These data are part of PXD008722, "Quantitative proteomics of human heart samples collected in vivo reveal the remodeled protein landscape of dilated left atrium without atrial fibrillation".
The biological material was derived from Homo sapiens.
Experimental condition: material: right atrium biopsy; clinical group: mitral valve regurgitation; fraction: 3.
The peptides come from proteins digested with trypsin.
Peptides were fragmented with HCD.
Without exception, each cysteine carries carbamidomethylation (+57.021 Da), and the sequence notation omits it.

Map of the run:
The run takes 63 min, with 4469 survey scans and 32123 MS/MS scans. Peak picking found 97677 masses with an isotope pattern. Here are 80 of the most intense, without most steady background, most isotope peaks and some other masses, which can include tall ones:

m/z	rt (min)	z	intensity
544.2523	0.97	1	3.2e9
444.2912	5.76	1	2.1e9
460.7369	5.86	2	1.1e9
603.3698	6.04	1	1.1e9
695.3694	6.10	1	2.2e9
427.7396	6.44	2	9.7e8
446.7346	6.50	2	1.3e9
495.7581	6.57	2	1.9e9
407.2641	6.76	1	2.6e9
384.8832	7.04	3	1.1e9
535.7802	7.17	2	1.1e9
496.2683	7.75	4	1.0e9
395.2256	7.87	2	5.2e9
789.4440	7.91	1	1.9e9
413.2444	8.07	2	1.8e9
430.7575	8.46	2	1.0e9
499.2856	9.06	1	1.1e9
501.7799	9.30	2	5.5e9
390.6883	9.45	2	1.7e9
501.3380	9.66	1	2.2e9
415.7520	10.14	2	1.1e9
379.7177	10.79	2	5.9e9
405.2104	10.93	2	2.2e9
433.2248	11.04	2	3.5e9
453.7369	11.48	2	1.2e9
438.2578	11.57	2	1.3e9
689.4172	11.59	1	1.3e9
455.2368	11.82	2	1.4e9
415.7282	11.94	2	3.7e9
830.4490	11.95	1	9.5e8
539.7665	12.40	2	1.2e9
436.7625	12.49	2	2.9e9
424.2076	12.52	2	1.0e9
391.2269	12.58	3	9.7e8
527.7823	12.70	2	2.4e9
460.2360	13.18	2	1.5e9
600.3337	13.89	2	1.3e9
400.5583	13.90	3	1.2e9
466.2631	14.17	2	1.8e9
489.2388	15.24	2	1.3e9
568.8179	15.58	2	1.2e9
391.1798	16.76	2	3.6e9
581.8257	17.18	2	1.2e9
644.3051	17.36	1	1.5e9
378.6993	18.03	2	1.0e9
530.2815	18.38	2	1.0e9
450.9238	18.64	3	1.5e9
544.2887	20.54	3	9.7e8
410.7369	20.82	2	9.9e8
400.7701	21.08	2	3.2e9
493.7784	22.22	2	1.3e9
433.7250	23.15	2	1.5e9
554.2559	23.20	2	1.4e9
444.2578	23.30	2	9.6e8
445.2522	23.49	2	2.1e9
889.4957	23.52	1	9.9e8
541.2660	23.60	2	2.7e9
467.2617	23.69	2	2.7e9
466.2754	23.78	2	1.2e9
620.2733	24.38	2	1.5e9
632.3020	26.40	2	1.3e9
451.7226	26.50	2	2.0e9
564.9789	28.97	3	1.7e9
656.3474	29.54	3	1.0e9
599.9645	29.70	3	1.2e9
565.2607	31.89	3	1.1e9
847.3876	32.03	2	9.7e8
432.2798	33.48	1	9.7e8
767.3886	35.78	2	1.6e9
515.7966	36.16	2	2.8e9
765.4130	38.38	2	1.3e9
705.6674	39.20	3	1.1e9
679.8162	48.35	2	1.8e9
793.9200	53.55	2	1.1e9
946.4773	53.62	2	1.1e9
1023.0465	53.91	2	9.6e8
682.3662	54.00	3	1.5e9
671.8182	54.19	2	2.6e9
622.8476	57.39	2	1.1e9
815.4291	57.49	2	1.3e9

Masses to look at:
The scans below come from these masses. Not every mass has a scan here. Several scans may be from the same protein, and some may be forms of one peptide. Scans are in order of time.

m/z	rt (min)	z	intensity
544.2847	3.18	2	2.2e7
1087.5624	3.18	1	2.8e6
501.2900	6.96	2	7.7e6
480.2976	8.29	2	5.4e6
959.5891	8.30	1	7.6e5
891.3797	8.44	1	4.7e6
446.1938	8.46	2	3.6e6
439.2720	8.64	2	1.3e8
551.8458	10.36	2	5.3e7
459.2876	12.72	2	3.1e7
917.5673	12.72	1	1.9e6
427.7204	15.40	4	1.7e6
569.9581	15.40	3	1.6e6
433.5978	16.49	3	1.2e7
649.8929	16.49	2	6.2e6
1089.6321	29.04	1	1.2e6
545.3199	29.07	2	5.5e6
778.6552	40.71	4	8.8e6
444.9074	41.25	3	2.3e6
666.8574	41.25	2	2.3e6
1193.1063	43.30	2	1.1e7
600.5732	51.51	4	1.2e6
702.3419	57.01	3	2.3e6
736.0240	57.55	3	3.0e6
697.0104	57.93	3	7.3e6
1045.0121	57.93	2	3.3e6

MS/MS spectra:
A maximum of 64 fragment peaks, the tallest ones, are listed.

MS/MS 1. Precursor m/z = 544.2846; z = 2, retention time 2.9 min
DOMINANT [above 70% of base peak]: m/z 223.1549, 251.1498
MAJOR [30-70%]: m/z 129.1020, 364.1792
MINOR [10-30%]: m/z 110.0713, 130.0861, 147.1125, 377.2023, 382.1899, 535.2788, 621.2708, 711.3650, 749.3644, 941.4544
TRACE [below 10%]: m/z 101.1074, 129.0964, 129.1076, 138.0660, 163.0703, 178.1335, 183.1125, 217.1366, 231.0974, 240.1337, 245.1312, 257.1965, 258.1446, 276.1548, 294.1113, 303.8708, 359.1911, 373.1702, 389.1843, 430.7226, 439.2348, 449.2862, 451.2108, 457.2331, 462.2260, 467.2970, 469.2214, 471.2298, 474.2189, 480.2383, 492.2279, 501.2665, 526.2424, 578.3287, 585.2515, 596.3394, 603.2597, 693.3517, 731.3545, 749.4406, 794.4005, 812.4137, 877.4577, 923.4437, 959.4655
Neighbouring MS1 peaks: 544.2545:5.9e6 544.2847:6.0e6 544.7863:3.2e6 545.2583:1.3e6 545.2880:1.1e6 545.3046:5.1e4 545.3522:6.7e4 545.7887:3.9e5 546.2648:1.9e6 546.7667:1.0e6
Candidate peptides:
* (-17.03)-QVKKEDTEK (99%)
Annotation: 129.1020 (y1-H2O) | 147.1125 (y1) | 749.3644 (y6) | 621.2708 (y5) | 711.3650 (b6) | 377.2023 (y3) | 535.2788 (precursor-H2O(2+)) | 941.4544 (b8) | 130.0861 (y1-NH3) | 439.2348 (y7(2+)) | 492.2279 (y4) | 603.2597 (y5-H2O) | 467.2970 (b4) | 596.3394 (b5) | 258.1446 (y2-H2O) | 731.3545 (y6-H2O) | 923.4437 (b8-H2O) | 276.1548 (y2) | 812.4137 (b7) | 183.1125 (a2) | 578.3287 (b5-H2O) | 877.4577 (y7) | 794.4005 (b7-H2O) | 449.2862 (b4-H2O) | 693.3517 (b6-H2O) | 471.2298 (b8(2+)) | 373.1702 (int. KED) | 474.2189 (y4-H2O) | 430.7226 (y7-NH3(2+)) | 501.2665 (int. KKED) | 101.1074 (immonium K) | 359.1911 (y3-H2O) | 462.2260 (b8-H2O(2+))

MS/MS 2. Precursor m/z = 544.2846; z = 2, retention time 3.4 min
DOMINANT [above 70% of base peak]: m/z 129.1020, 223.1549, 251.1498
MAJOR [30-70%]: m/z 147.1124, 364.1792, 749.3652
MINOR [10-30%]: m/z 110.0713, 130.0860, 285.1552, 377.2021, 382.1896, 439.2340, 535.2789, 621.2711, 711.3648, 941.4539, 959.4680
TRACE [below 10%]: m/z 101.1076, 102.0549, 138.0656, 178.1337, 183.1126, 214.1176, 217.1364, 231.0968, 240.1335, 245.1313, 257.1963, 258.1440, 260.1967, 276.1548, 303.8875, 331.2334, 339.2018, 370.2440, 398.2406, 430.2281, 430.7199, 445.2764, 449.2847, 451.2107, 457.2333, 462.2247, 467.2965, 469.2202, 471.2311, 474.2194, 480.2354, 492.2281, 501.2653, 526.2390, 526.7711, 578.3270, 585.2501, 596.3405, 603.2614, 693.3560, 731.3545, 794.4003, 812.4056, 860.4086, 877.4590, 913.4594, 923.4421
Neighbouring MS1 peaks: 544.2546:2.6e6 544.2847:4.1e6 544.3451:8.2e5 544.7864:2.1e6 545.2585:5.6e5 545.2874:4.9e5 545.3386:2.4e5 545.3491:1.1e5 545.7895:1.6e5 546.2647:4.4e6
The same precursor as scan 1. The peaks in common include scan 1's y1, y2, y3, y4, y5, y6, y7 and y7(2+).
Candidate peptides:
* (-17.03)-QVKKEDTEK (99%)
Annotation: 129.1020 (y1-H2O) | 147.1124 (y1) | 749.3652 (y6) | 621.2711 (y5) | 535.2789 (precursor-H2O(2+)) | 711.3648 (b6) | 941.4539 (b8) | 377.2021 (y3) | 130.0860 (y1-NH3) | 439.2340 (y7(2+)) | 467.2965 (b4) | 603.2614 (y5-H2O) | 258.1440 (y2-H2O) | 492.2281 (y4) | 923.4421 (b8-H2O) | 731.3545 (y6-H2O) | 183.1126 (a2) | 276.1548 (y2) | 877.4590 (y7) | 596.3405 (b5) | 812.4056 (b7) | 430.7199 (y7-NH3(2+)) | 430.2281 (y7-H2O(2+)) | 794.4003 (b7-H2O) | 578.3270 (b5-H2O) | 257.1963 (int. KK) | 471.2311 (b8(2+)) | 693.3560 (b6-H2O) | 231.0968 (int. TE) | 913.4594 (a8) | 501.2653 (int. KKED) | 449.2847 (b4-H2O) | 101.1076 (immonium K) | 474.2194 (y4-H2O) | 339.2018 (b3) | 462.2247 (b8-H2O(2+)) | 102.0549 (immonium E)

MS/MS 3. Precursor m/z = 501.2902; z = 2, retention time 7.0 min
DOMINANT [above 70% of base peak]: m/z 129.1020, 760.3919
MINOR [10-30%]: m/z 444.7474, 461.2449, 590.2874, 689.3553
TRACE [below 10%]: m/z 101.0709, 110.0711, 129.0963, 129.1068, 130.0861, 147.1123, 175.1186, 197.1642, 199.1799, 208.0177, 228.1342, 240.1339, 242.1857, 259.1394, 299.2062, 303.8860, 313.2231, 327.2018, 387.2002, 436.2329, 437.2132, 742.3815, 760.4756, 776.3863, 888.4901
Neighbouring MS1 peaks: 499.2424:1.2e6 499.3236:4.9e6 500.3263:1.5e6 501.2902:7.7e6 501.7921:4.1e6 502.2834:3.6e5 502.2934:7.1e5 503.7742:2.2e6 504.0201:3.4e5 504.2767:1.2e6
Candidate peptides:
* IKAVEGQTR (99%)
Annotation: 760.3919 (y7) | 689.3553 (y6) | 444.7474 (y8(2+)) | 590.2874 (y5) | 461.2449 (y4) | 242.1857 (b2) | 175.1186 (y1) | 313.2231 (b3) | 888.4901 (y8) | 436.2329 (y8-NH3(2+)) | 299.2062 (int. KAV) | 259.1394 (y2-NH3) | 387.2002 (y3-NH3) | 742.3815 (y7-H2O) | 101.0709 (immonium Q)

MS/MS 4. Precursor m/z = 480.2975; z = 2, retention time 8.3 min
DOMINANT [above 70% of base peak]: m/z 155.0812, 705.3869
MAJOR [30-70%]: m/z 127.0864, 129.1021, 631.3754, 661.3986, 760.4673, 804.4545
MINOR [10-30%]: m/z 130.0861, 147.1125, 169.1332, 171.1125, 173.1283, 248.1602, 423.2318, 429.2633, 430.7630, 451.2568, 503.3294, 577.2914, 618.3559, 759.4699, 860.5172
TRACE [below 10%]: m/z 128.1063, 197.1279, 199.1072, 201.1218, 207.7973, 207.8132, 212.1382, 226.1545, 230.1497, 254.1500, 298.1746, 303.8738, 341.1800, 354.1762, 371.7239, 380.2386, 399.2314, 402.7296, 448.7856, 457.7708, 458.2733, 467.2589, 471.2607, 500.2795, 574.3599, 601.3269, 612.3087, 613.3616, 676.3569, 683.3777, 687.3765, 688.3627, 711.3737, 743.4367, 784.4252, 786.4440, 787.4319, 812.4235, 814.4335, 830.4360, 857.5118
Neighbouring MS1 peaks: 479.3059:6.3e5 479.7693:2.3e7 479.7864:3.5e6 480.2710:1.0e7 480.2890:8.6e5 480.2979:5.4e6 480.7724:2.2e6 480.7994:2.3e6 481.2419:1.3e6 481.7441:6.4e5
Candidate peptides:
* VTKGNVTIK (95%)
Annotation: 129.1021 (y1-H2O) | 631.3754 (y6) | 147.1125 (y1) | 759.4699 (y7) | 130.0861 (y1-NH3) | 173.1283 (a2) | 860.5172 (y8) | 430.7630 (y8(2+)) | 380.2386 (y7(2+)) | 201.1218 (b2) | 574.3599 (y5) | 613.3616 (y6-H2O) | 371.7239 (y7-NH3(2+)) | 500.2795 (b5)

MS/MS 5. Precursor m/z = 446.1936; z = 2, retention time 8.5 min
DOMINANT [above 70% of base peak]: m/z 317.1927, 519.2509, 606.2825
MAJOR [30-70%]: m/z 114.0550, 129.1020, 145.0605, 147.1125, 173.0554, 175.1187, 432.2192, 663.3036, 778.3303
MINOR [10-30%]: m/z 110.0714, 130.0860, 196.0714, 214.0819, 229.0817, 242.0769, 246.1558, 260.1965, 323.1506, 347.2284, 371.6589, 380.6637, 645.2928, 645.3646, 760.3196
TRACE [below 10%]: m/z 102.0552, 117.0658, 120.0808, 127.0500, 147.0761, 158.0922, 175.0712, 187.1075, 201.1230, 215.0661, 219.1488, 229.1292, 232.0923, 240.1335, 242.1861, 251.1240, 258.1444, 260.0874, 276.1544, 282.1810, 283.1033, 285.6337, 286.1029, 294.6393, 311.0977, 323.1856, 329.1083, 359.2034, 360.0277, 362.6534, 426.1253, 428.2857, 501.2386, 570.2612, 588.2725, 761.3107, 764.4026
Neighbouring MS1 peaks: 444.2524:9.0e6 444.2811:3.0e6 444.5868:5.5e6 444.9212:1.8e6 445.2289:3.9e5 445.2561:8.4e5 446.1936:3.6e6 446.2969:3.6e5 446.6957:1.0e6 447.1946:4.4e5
Candidate peptides:
* (+42.01)-ADGSSDAAR (99%)
Annotation: 519.2509 (y5) | 606.2825 (y6) | 317.1927 (y3) | 432.2192 (y4) | 663.3036 (y7) | 778.3303 (y8) | 145.0605 (int. GS) | 114.0550 (b1) | 175.1187 (y1) | 173.0554 (int. DG) | 760.3196 (y8-H2O) | 645.2928 (y7-H2O) | 246.1558 (y2) | 214.0819 (int. GSS-H2O) | 229.0817 (b2) | 323.1506 (y7-H2O(2+)) | 380.6637 (y8-H2O(2+)) | 242.0769 (int. DGS-H2O) | 761.3107 (y8-NH3) | 260.0874 (int. DGS) | 232.0923 (int. GSS) | 127.0500 (int. GS-H2O) | 286.1029 (b3) | 229.1292 (y2-NH3) | 588.2725 (y6-H2O) | 158.0922 (y1-NH3) | 175.0712 (int. SS) | 251.1240 (y5-H2O(2+)) | 147.0761 (int. SS-CO) | 501.2386 (y5-H2O) | 117.0658 (int. GS-CO) | 294.6393 (y6-H2O(2+))

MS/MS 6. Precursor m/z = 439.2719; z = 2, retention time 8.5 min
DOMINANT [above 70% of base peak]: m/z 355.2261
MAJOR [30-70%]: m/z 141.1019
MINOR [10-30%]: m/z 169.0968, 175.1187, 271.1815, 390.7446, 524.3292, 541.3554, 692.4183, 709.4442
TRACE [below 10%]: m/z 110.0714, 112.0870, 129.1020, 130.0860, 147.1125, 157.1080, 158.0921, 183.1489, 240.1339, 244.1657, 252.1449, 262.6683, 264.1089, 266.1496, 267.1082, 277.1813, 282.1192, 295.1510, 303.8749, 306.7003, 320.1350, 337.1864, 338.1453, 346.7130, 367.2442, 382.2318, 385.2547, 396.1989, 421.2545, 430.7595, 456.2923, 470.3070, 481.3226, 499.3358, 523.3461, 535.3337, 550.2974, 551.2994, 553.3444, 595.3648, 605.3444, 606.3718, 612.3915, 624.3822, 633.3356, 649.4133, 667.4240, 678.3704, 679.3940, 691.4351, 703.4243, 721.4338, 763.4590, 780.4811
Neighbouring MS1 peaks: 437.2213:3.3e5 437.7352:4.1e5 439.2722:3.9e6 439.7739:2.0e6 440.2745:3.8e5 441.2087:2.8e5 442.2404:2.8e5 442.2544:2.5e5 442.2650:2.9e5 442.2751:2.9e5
Candidate peptides:
* PAPAPIRR (98%)
Annotation: 355.2261 (y6(2+)) | 141.1019 (a2) | 169.0968 (b2) | 709.4442 (y6) | 390.7446 (y7(2+)) | 175.1187 (y1) | 271.1815 (y4(2+)) | 541.3554 (y4) | 692.4183 (y6-NH3) | 524.3292 (y4-NH3) | 535.3337 (int. PAPIR) | 346.7130 (y6-NH3(2+)) | 612.3915 (y5) | 780.4811 (y7) | 306.7003 (y5(2+)) | 595.3648 (y5-NH3) | 262.6683 (y4-NH3(2+)) | 703.4243 (b7) | 266.1496 (b3) | 367.2442 (int. PIR) | 337.1864 (b4) | 112.0870 (immonium R-NH3) | 763.4590 (y7-NH3) | 157.1080 (y1-H2O) | 158.0921 (y1-NH3) | 240.1339 (int. APA) | 430.7595 (precursor-NH3(2+)) | 523.3461 (y4-H2O) | 382.2318 (y7-NH3(2+))

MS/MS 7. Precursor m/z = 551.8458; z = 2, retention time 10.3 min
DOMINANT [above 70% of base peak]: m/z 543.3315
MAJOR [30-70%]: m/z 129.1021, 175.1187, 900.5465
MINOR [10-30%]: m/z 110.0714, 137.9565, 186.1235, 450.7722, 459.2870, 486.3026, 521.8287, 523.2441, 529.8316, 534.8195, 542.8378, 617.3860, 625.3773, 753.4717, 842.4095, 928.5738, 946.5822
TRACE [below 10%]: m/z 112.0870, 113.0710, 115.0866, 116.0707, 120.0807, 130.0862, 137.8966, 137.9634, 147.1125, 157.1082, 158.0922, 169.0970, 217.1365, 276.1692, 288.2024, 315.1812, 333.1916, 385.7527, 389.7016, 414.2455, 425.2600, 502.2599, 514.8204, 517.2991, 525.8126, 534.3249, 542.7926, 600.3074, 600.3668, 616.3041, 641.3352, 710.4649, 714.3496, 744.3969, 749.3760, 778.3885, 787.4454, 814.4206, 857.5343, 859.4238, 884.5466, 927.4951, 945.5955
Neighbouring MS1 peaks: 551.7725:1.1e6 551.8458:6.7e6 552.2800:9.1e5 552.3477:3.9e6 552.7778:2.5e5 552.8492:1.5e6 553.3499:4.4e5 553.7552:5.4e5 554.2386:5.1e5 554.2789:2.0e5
Candidate peptides:
* GKFKRPTLR (99%)
Annotation: 543.3315 (precursor-NH3(2+)) | 175.1187 (y1) | 900.5465 (y7-NH3) | 486.3026 (y4) | 928.5738 (b8) | 186.1235 (b2) | 753.4717 (y6-NH3) | 625.3773 (y5-NH3) | 542.8378 (precursor-H2O(2+)) | 450.7722 (y7-NH3(2+)) | 617.3860 (b5) | 459.2870 (y7(2+)) | 333.1916 (b3) | 276.1692 (int. KF) | 315.1812 (b3-H2O) | 112.0870 (immonium R-NH3) | 385.7527 (y6(2+)) | 157.1082 (y1-H2O) | 169.0970 (b2-NH3) | 120.0807 (immonium F) | 514.8204 (y8-NH3(2+)) | 600.3668 (b5-NH3) | 288.2024 (y2) | 158.0922 (y1-NH3)

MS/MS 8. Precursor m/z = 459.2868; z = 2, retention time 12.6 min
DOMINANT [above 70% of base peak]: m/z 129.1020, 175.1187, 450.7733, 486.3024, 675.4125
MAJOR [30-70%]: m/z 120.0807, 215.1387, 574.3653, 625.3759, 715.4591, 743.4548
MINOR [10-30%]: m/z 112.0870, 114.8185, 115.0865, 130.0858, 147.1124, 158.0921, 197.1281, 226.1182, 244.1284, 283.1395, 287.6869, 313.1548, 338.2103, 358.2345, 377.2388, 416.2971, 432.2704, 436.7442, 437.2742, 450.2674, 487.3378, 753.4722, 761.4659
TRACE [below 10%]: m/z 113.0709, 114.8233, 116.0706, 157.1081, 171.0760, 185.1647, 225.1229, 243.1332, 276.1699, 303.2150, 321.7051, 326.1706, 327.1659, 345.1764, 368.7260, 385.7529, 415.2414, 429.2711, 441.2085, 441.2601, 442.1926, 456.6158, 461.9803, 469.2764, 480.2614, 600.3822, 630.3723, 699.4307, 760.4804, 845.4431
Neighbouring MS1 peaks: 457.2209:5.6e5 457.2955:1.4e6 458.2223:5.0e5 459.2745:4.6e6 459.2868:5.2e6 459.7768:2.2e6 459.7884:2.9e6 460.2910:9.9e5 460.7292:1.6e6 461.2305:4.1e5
Against scan 7, the neutral mass is about 185.12 Da lighter. Recurring here: scan 7's y1, y4 and y6(2+). Shifted by that mass: that scan's b5 to 432.2704 (b3 here), b8 to 743.4548 (b6 here).
Candidate peptides:
* FKRPTLR (99%)
Annotation: 450.7733 (precursor-NH3(2+)) | 175.1187 (y1) | 486.3024 (y4) | 625.3759 (y5-NH3) | 715.4591 (a6) | 120.0807 (immonium F) | 743.4548 (b6) | 377.2388 (y6-NH3(2+)) | 432.2704 (b3) | 753.4722 (y6-NH3) | 112.0870 (immonium R-NH3) | 158.0921 (y1-NH3) | 276.1699 (b2) | 415.2414 (b3-NH3) | 321.7051 (y5(2+)) | 157.1081 (y1-H2O) | 385.7529 (y6(2+)) | 469.2764 (y4-NH3) | 630.3723 (b5)

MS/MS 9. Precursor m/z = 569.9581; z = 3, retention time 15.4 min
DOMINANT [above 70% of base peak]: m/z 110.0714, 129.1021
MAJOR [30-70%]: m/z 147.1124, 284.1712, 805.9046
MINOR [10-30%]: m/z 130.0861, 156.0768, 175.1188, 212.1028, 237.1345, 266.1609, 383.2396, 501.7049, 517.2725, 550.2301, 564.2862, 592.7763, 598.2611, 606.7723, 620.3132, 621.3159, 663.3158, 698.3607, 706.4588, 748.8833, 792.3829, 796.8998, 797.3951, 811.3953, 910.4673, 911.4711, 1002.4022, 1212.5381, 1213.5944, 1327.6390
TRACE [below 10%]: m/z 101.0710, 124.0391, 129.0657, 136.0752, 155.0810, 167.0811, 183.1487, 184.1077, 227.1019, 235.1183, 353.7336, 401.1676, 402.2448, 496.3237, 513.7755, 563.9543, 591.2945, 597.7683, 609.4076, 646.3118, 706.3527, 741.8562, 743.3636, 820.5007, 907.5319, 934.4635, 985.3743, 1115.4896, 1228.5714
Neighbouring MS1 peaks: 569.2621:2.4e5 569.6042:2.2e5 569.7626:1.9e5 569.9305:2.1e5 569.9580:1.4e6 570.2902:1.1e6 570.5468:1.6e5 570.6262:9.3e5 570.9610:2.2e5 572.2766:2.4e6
Candidate peptides:
* PNTCRGDSGGPLIVHK (99%)
Annotation: 129.1021 (y1-H2O) | 110.0714 (immonium H) | 805.9046 (y15(2+)) | 284.1712 (y2) | 147.1124 (y1) | 748.8833 (y14(2+)) | 606.7723 (b12(2+)) | 266.1609 (y2-H2O) | 130.0861 (y1-NH3) | 212.1028 (b2) | 1002.4022 (b10) | 383.2396 (y3) | 797.3951 (y15-NH3(2+)) | 796.8998 (y15-H2O(2+)) | 1212.5381 (b12) | 564.2862 (precursor-NH3(3+)) | 550.2301 (b11(2+)) | 698.3607 (y13(2+)) | 501.7049 (b10(2+)) | 598.2611 (b12-NH3(2+)) | 663.3158 (b13(2+)) | 237.1345 (int. VH) | 706.4588 (y6) | 353.7336 (y6(2+)) | 563.9543 (precursor-H2O(3+)) | 496.3237 (y4) | 184.1077 (a2) | 985.3743 (b10-NH3) | 907.5319 (y9) | 401.1676 (b7(2+)) | 155.0810 (int. GP) | 609.4076 (y5) | 402.2448 (y8-NH3(2+)) | 597.7683 (b12-H2O(2+)) | 820.5007 (y8)

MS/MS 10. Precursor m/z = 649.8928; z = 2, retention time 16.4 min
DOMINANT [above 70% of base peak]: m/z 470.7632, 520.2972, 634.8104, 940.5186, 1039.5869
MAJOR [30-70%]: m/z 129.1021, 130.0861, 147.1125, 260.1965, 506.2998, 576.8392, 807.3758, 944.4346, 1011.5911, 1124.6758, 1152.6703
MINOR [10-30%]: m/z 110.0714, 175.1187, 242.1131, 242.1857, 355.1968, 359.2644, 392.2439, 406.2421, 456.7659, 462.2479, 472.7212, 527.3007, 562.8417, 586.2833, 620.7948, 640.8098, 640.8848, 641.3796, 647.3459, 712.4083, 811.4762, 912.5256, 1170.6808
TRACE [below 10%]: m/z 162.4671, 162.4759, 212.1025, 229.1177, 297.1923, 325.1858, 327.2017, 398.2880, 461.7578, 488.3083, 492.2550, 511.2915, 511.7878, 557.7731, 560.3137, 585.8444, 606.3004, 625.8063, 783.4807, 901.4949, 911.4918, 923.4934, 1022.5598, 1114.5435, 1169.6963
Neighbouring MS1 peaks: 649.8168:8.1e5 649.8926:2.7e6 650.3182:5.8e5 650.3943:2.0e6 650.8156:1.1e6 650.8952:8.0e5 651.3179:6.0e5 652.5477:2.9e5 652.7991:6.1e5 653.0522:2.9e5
Candidate peptides:
* KIREGQVEVLK (99%)
Annotation: 940.5186 (b8) | 1039.5869 (b9) | 470.7632 (b8(2+)) | 520.2972 (b9(2+)) | 147.1125 (y1) | 260.1965 (y2) | 1152.6703 (b10) | 129.1021 (y1-H2O) | 1011.5911 (a9) | 1124.6758 (a10) | 576.8392 (b10(2+)) | 130.0861 (y1-NH3) | 641.3796 (precursor-NH3(2+)) | 359.2644 (y3) | 811.4762 (b7) | 406.2421 (b7(2+)) | 640.8848 (precursor-H2O(2+)) | 242.1857 (b2) | 1170.6808 (y10) | 462.2479 (b8-NH3(2+)) | 712.4083 (b6) | 912.5256 (a8) | 783.4807 (a7) | 585.8444 (y10(2+)) | 923.4934 (b8-NH3) | 229.1177 (int. VE) | 488.3083 (y4) | 461.7578 (b8-H2O(2+)) | 1022.5598 (b9-NH3) | 511.7878 (b9-NH3(2+)) | 398.2880 (b3) | 511.2915 (b9-H2O(2+)) | 901.4949 (y8)

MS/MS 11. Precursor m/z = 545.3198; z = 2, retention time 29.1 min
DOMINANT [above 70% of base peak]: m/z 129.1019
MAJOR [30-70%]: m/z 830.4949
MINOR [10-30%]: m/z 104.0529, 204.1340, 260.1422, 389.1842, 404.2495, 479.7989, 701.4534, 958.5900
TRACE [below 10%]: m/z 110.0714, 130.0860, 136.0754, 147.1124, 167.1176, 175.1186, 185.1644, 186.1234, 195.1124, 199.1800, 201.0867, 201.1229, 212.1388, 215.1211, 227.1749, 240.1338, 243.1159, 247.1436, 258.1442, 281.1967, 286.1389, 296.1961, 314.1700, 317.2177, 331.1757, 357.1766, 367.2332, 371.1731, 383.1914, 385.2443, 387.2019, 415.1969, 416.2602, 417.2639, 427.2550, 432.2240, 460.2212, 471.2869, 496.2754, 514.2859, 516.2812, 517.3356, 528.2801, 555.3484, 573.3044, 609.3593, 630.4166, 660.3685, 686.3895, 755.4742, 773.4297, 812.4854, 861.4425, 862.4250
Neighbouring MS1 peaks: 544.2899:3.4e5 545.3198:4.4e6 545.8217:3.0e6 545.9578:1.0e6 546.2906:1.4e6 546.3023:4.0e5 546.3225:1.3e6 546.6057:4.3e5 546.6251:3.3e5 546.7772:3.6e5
Candidate peptides:
* MKEALLSIGK (99%)
Annotation: 129.1019 (y1-H2O) | 830.4949 (y8) | 701.4534 (y7) | 204.1340 (y2) | 404.2495 (y4) | 479.7989 (y9(2+)) | 104.0529 (immonium M) | 260.1422 (b2) | 958.5900 (y9) | 389.1842 (b3) | 517.3356 (y5) | 630.4166 (y6) | 317.2177 (y3) | 186.1234 (y2-H2O) | 812.4854 (y8-H2O) | 314.1700 (int. EAL) | 147.1124 (y1) | 471.2869 (y9-NH3(2+)) | 130.0860 (y1-NH3) | 243.1159 (b2-NH3) | 240.1338 (int. KE-H2O) | 427.2550 (int. EALL) | 201.0867 (int. EA) | 432.2240 (a4) | 371.1731 (b3-H2O) | 573.3044 (b5) | 385.2443 (int. ALLS) | 199.1800 (int. LL-CO) | 258.1442 (int. KE) | 686.3895 (b6) | 227.1749 (int. LL) | 460.2212 (b4) | 201.1229 (int. LS)

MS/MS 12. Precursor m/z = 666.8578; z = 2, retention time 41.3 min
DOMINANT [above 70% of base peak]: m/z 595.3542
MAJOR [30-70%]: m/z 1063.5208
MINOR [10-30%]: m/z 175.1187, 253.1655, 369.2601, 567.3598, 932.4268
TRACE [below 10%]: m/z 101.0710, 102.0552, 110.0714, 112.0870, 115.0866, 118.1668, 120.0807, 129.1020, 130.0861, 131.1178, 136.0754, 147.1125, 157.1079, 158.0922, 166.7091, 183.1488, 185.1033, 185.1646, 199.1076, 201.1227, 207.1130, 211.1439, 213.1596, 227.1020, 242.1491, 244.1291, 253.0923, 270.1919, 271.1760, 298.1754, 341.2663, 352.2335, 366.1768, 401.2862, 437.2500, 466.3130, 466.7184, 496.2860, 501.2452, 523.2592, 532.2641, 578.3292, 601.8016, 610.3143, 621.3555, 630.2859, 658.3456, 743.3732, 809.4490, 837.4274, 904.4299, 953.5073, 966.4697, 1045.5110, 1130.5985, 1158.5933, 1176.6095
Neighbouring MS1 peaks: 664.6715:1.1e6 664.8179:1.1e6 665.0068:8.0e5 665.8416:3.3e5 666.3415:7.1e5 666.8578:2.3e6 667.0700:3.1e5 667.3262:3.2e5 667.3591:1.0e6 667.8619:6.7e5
Candidate peptides:
* IRPECFELLR (99%)
Annotation: 1063.5208 (y8) | 253.1655 (b2-NH3) | 175.1187 (y1) | 932.4268 (b7) | 270.1919 (b2) | 1045.5110 (b8) | 532.2641 (y8(2+)) | 1158.5933 (b9) | 837.4274 (y6) | 1130.5985 (a9) | 401.2862 (y3) | 120.0807 (immonium F) | 601.8016 (y9-NH3(2+)) | 112.0870 (immonium R-NH3) | 658.3456 (precursor-NH3(2+)) | 966.4697 (y7) | 158.0922 (y1-NH3) | 271.1760 (y2-NH3) | 610.3143 (y9(2+)) | 102.0552 (immonium E) | 496.2860 (b4) | 466.7184 (b7(2+)) | 157.1079 (y1-H2O) | 904.4299 (a7) | 523.2592 (b8(2+))
Looks chimeric with: LQAYHTQTTPLIEYYR, 3+, precursor 666.34. Ions: 242.1491 (b2) | 501.2452 (y3) | 630.2859 (y4) | 743.3732 (y5) | 953.5073 (y7)

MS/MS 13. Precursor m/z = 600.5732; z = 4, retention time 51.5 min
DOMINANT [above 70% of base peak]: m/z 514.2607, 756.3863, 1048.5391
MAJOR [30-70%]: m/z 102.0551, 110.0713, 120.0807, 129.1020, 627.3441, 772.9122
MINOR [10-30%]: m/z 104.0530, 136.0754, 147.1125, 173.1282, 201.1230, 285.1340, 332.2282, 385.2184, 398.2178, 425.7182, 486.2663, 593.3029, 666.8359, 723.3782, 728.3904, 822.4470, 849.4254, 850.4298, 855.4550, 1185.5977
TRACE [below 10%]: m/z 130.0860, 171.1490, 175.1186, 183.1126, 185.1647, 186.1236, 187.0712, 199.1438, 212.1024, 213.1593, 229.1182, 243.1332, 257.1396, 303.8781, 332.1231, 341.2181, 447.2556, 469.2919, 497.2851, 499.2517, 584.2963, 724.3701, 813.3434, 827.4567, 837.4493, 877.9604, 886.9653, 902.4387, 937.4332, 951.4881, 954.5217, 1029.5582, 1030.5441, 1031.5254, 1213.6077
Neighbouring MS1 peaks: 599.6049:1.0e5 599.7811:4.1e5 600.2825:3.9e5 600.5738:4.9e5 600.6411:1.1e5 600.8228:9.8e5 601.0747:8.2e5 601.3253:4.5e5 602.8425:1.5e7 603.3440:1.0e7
Candidate peptides:
* RDLEIEVVLFHPNYNIN(+0.98)GKK (98%)
Annotation: 514.2607 (b4) | 756.3863 (b6) | 1048.5391 (y9) | 627.3441 (b5) | 120.0807 (immonium F) | 102.0551 (immonium E) | 772.9122 (y13(2+)) | 110.0713 (immonium H) | 129.1020 (y1-H2O) | 723.3782 (y12(2+)) | 855.4550 (b7) | 822.4470 (y14(2+)) | 285.1340 (int. FH) | 593.3029 (y10(2+)) | 666.8359 (y11(2+)) | 398.2178 (int. LFH) | 136.0754 (immonium Y) | 332.2282 (y3) | 385.2184 (b3) | 147.1125 (y1) | 201.1230 (int. DL-CO) | 728.3904 (a6) | 486.2663 (a4) | 1185.5977 (y10) | 886.9653 (y15(2+)) | 447.2556 (y4) | 212.1024 (int. PN) | 954.5217 (b8) | 186.1236 (int. GK) | 827.4567 (a7) | 199.1438 (int. VV) | 877.9604 (y15-H2O(2+)) | 243.1332 (int. LE) | 257.1396 (int. FH-CO) | 837.4493 (y7) | 213.1593 (int. VL) | 497.2851 (int. VLFH) | 130.0860 (y1-NH3) | 951.4881 (y8) | 171.1490 (int. VV-CO) | 229.1182 (int. DL) | 185.1647 (int. VL-CO)

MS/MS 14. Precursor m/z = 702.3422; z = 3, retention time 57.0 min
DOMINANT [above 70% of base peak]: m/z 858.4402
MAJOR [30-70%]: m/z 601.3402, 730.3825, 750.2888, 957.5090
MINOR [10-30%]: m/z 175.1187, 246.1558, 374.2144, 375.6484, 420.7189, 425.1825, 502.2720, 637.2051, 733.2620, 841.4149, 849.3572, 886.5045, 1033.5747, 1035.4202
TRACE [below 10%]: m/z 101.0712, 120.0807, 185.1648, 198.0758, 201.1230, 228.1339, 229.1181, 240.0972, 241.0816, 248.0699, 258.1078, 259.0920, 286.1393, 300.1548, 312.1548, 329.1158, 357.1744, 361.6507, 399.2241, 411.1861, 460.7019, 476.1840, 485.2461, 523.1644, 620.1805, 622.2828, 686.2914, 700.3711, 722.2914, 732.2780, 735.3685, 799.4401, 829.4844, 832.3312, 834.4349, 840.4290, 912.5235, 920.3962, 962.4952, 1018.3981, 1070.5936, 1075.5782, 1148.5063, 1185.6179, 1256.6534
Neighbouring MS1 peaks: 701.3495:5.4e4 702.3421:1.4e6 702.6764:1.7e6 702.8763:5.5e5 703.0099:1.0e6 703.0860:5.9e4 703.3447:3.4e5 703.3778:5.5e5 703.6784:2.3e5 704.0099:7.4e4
Candidate peptides:
* SCQM(+15.99)NLVADLVQEVQQAR (99%)
Annotation: 858.4402 (y7) | 730.3825 (y6) | 750.2888 (b6) | 601.3402 (y5) | 957.5090 (y8) | 502.2720 (y4) | 1035.4202 (b9) | 841.4149 (y7-NH3) | 374.2144 (y3) | 637.2051 (b5) | 175.1187 (y1) | 420.7189 (y7-H2O(2+)) | 849.3572 (b7) | 733.2620 (b6-NH3) | 246.1558 (y2) | 1256.6534 (y11) | 228.1339 (int. NL) | 258.1078 (int. QE) | 832.3312 (b7-NH3) | 1185.6179 (y10) | 286.1393 (int. VAD) | 101.0712 (immonium Q) | 840.4290 (y7-H2O) | 1148.5063 (b10) | 485.2461 (y4-NH3) | 300.1548 (int. ADL) | 201.1230 (int. DL-CO) | 523.1644 (b4) | 1070.5936 (y9) | 732.2780 (b6-H2O) | 357.1744 (int. VQE) | 229.1181 (int. DL) | 399.2241 (int. LVAD) | 920.3962 (b8) | 240.0972 (int. QE-H2O) | 1018.3981 (b9-NH3) | 248.0699 (b2) | 620.1805 (b5-NH3) | 722.2914 (a6) | 686.2914 (b6-CH4SO)

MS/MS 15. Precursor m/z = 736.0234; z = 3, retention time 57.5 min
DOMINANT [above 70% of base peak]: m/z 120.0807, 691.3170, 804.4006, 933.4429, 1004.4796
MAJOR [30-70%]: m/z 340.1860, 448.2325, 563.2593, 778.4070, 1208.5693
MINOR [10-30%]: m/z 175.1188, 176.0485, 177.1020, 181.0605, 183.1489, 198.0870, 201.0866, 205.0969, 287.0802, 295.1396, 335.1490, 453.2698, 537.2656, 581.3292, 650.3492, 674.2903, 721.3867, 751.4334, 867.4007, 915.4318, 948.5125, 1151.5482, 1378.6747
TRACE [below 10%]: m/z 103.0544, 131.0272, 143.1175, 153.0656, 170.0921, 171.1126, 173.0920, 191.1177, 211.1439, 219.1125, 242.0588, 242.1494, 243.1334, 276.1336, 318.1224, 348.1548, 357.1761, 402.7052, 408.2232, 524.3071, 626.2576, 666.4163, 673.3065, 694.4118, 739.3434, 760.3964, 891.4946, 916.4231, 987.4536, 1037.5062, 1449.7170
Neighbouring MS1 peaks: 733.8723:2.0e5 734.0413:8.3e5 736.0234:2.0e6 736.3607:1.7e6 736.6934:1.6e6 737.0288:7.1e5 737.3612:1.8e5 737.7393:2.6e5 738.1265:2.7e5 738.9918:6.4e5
Candidate peptides:
* CQP(+15.99)LELAGLGFAELQDLCR (65%)
Annotation: 120.0807 (immonium F) | 1004.4796 (y8) | 691.3170 (y5) | 804.4006 (y6) | 933.4429 (y7) | 1208.5693 (y10) | 563.2593 (y4) | 448.2325 (y3) | 1151.5482 (y9) | 335.1490 (y2) | 175.1188 (y1) | 201.0866 (int. AE) | 1378.6747 (y12) | 867.4007 (b8-H2O) | 674.2903 (y5-NH3) | 177.1020 (int. GF-CO) | 915.4318 (y7-H2O) | 205.0969 (int. GF) | 626.2576 (b5-H2O) | 276.1336 (int. GFA) | 242.1494 (int. LQ) | 739.3434 (b6-H2O) | 1449.7170 (y13) | 916.4231 (y7-NH3) | 318.1224 (y2-NH3) | 219.1125 (int. FA) | 673.3065 (y5-H2O) | 143.1175 (int. GL-CO) | 348.1548 (int. FAE) | 173.0920 (int. AE-CO) | 191.1177 (int. FA-CO) | 1037.5062 (b10-H2O) | 987.4536 (y8-NH3) | 357.1761 (int. LQD) | 171.1126 (int. GL) | 243.1334 (int. LE) | 402.7052 (y6(2+))

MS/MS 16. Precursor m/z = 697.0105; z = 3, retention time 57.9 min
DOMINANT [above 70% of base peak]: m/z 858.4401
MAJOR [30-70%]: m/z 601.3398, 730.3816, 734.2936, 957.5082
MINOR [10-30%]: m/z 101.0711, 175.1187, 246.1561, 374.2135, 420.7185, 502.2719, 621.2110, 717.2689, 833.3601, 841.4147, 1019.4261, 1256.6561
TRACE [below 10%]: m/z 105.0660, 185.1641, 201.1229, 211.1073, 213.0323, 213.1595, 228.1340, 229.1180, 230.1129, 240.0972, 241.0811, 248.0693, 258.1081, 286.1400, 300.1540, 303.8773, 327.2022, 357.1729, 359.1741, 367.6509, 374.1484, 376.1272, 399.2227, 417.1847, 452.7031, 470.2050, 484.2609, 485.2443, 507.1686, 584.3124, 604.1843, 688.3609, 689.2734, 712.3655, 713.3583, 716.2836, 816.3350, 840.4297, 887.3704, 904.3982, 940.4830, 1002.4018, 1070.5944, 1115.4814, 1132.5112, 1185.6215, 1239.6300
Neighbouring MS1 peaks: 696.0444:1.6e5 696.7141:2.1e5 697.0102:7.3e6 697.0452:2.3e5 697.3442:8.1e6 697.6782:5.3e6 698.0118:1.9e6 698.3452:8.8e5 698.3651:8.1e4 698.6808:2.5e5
Compared with scan 14, the neutral mass is about 16.00 Da lighter. The peaks in common include scan 14's y4, y5, y6, y7, y8, y9, y10 and y11. Shifted by that mass: scan 14's b4 to 507.1686, b5 to 621.2110, b6 to 734.2936, b7 to 833.3601, b8 to 904.3982.
Candidate peptides:
* SCQMNLVADLVQEVQQAR (99%)
Annotation: 858.4401 (y7) | 730.3816 (y6) | 734.2936 (b6) | 601.3398 (y5) | 957.5082 (y8) | 502.2719 (y4) | 1019.4261 (b9) | 841.4147 (y7-NH3) | 420.7185 (y7-H2O(2+)) | 374.2135 (y3) | 833.3601 (b7) | 175.1187 (y1) | 1256.6561 (y11) | 101.0711 (immonium Q) | 717.2689 (b6-NH3) | 621.2110 (b5) | 246.1561 (y2) | 228.1340 (int. NL) | 248.0693 (b2) | 376.1272 (b3) | 816.3350 (b7-NH3) | 1185.6215 (y10) | 840.4297 (y7-H2O) | 258.1081 (int. QE) | 1132.5112 (b10) | 507.1686 (b4) | 399.2227 (int. LVAD) | 485.2443 (y4-NH3) | 1070.5944 (y9) | 300.1540 (int. ADL) | 716.2836 (b6-H2O) | 604.1843 (b5-NH3) | 286.1400 (int. VAD) | 357.1729 (int. VQE) | 201.1229 (int. DL-CO) | 712.3655 (y6-H2O) | 240.0972 (int. QE-H2O) | 940.4830 (y8-NH3) | 359.1741 (int. MNL) | 1115.4814 (b10-NH3) | 1002.4018 (b9-NH3) | 887.3704 (b8-NH3) | 713.3583 (y6-NH3) | 229.1180 (int. DL) | 484.2609 (y4-H2O) | 185.1641 (int. LV-CO) | 230.1129 (int. QE-CO) | 327.2022 (int. NLV) | 213.1595 (int. LV) | 904.3982 (b8) | 1239.6300 (y11-NH3) | 374.1484 (int. QMN) | 584.3124 (y5-NH3)

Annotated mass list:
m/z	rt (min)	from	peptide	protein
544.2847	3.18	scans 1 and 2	(-17.03)-QVKKEDTEK	TNNI3 (or a close relative)
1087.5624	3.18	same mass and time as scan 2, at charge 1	(-17.03)-QVKKEDTEK	TNNI3 (or a close relative)
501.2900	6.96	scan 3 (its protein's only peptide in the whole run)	IKAVEGQTR	NHERF2 (rests on one peptide)
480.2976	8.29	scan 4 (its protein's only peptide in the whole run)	VTKGNVTIK	ARL8B (rests on one peptide)
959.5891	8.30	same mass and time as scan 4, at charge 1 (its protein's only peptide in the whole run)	VTKGNVTIK	ARL8B (rests on one peptide)
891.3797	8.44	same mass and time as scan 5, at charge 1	(+42.01)-ADGSSDAAR	TNNI3
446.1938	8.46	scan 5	(+42.01)-ADGSSDAAR	TNNI3
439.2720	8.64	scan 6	PAPAPIRR	TNNI3
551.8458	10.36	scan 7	GKFKRPTLR	TNNI3
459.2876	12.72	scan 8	FKRPTLR	TNNI3
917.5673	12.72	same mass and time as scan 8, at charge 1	FKRPTLR	TNNI3
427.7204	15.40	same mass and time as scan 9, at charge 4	PNTCRGDSGGPLIVHK	CFB
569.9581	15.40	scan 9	PNTCRGDSGGPLIVHK	CFB
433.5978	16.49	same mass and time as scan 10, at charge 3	KIREGQVEVLK	CAVIN1
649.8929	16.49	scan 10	KIREGQVEVLK	CAVIN1
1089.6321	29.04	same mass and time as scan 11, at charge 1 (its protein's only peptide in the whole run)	MKEALLSIGK	FAM136A (rests on one peptide)
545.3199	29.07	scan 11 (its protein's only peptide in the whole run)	MKEALLSIGK	FAM136A (rests on one peptide)
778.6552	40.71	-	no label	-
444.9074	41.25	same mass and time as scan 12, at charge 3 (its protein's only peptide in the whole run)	IRPECFELLR	RPS6KB1 (rests on one peptide)
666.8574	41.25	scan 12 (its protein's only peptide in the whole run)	IRPECFELLR	RPS6KB1 (rests on one peptide)
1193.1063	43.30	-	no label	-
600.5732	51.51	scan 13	RDLEIEVVLFHPNYNIN(+0.98)GKK	CFB
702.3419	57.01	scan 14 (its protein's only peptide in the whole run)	SCQM(+15.99)NLVADLVQEVQQAR	FADD (rests on one peptide)
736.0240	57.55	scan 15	CQP(+15.99)LELAGLGFAELQDLCR (uncertain)	TNNI3, if the peptide is right
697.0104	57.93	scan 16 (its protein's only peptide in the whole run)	SCQMNLVADLVQEVQQAR	FADD (rests on one peptide)
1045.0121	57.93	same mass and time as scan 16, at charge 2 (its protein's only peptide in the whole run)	SCQMNLVADLVQEVQQAR	FADD (rests on one peptide)

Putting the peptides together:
- Scans 1, 2, 5, 6, 7 and 8: 5 peptides of Troponin I, cardiac muscle (TNNI3, P19429). These scans cover residues 2-10, 14-21, 137-145 and 175-183 of its 210 residues. 1 of the peptides could also come from a close relative. Scan 15 may belong here too.
- Scans 9 and 13: 2 peptides of Complement factor B (CFB, P00751). These scans cover residues 546-565 and 692-707 of its 764 residues.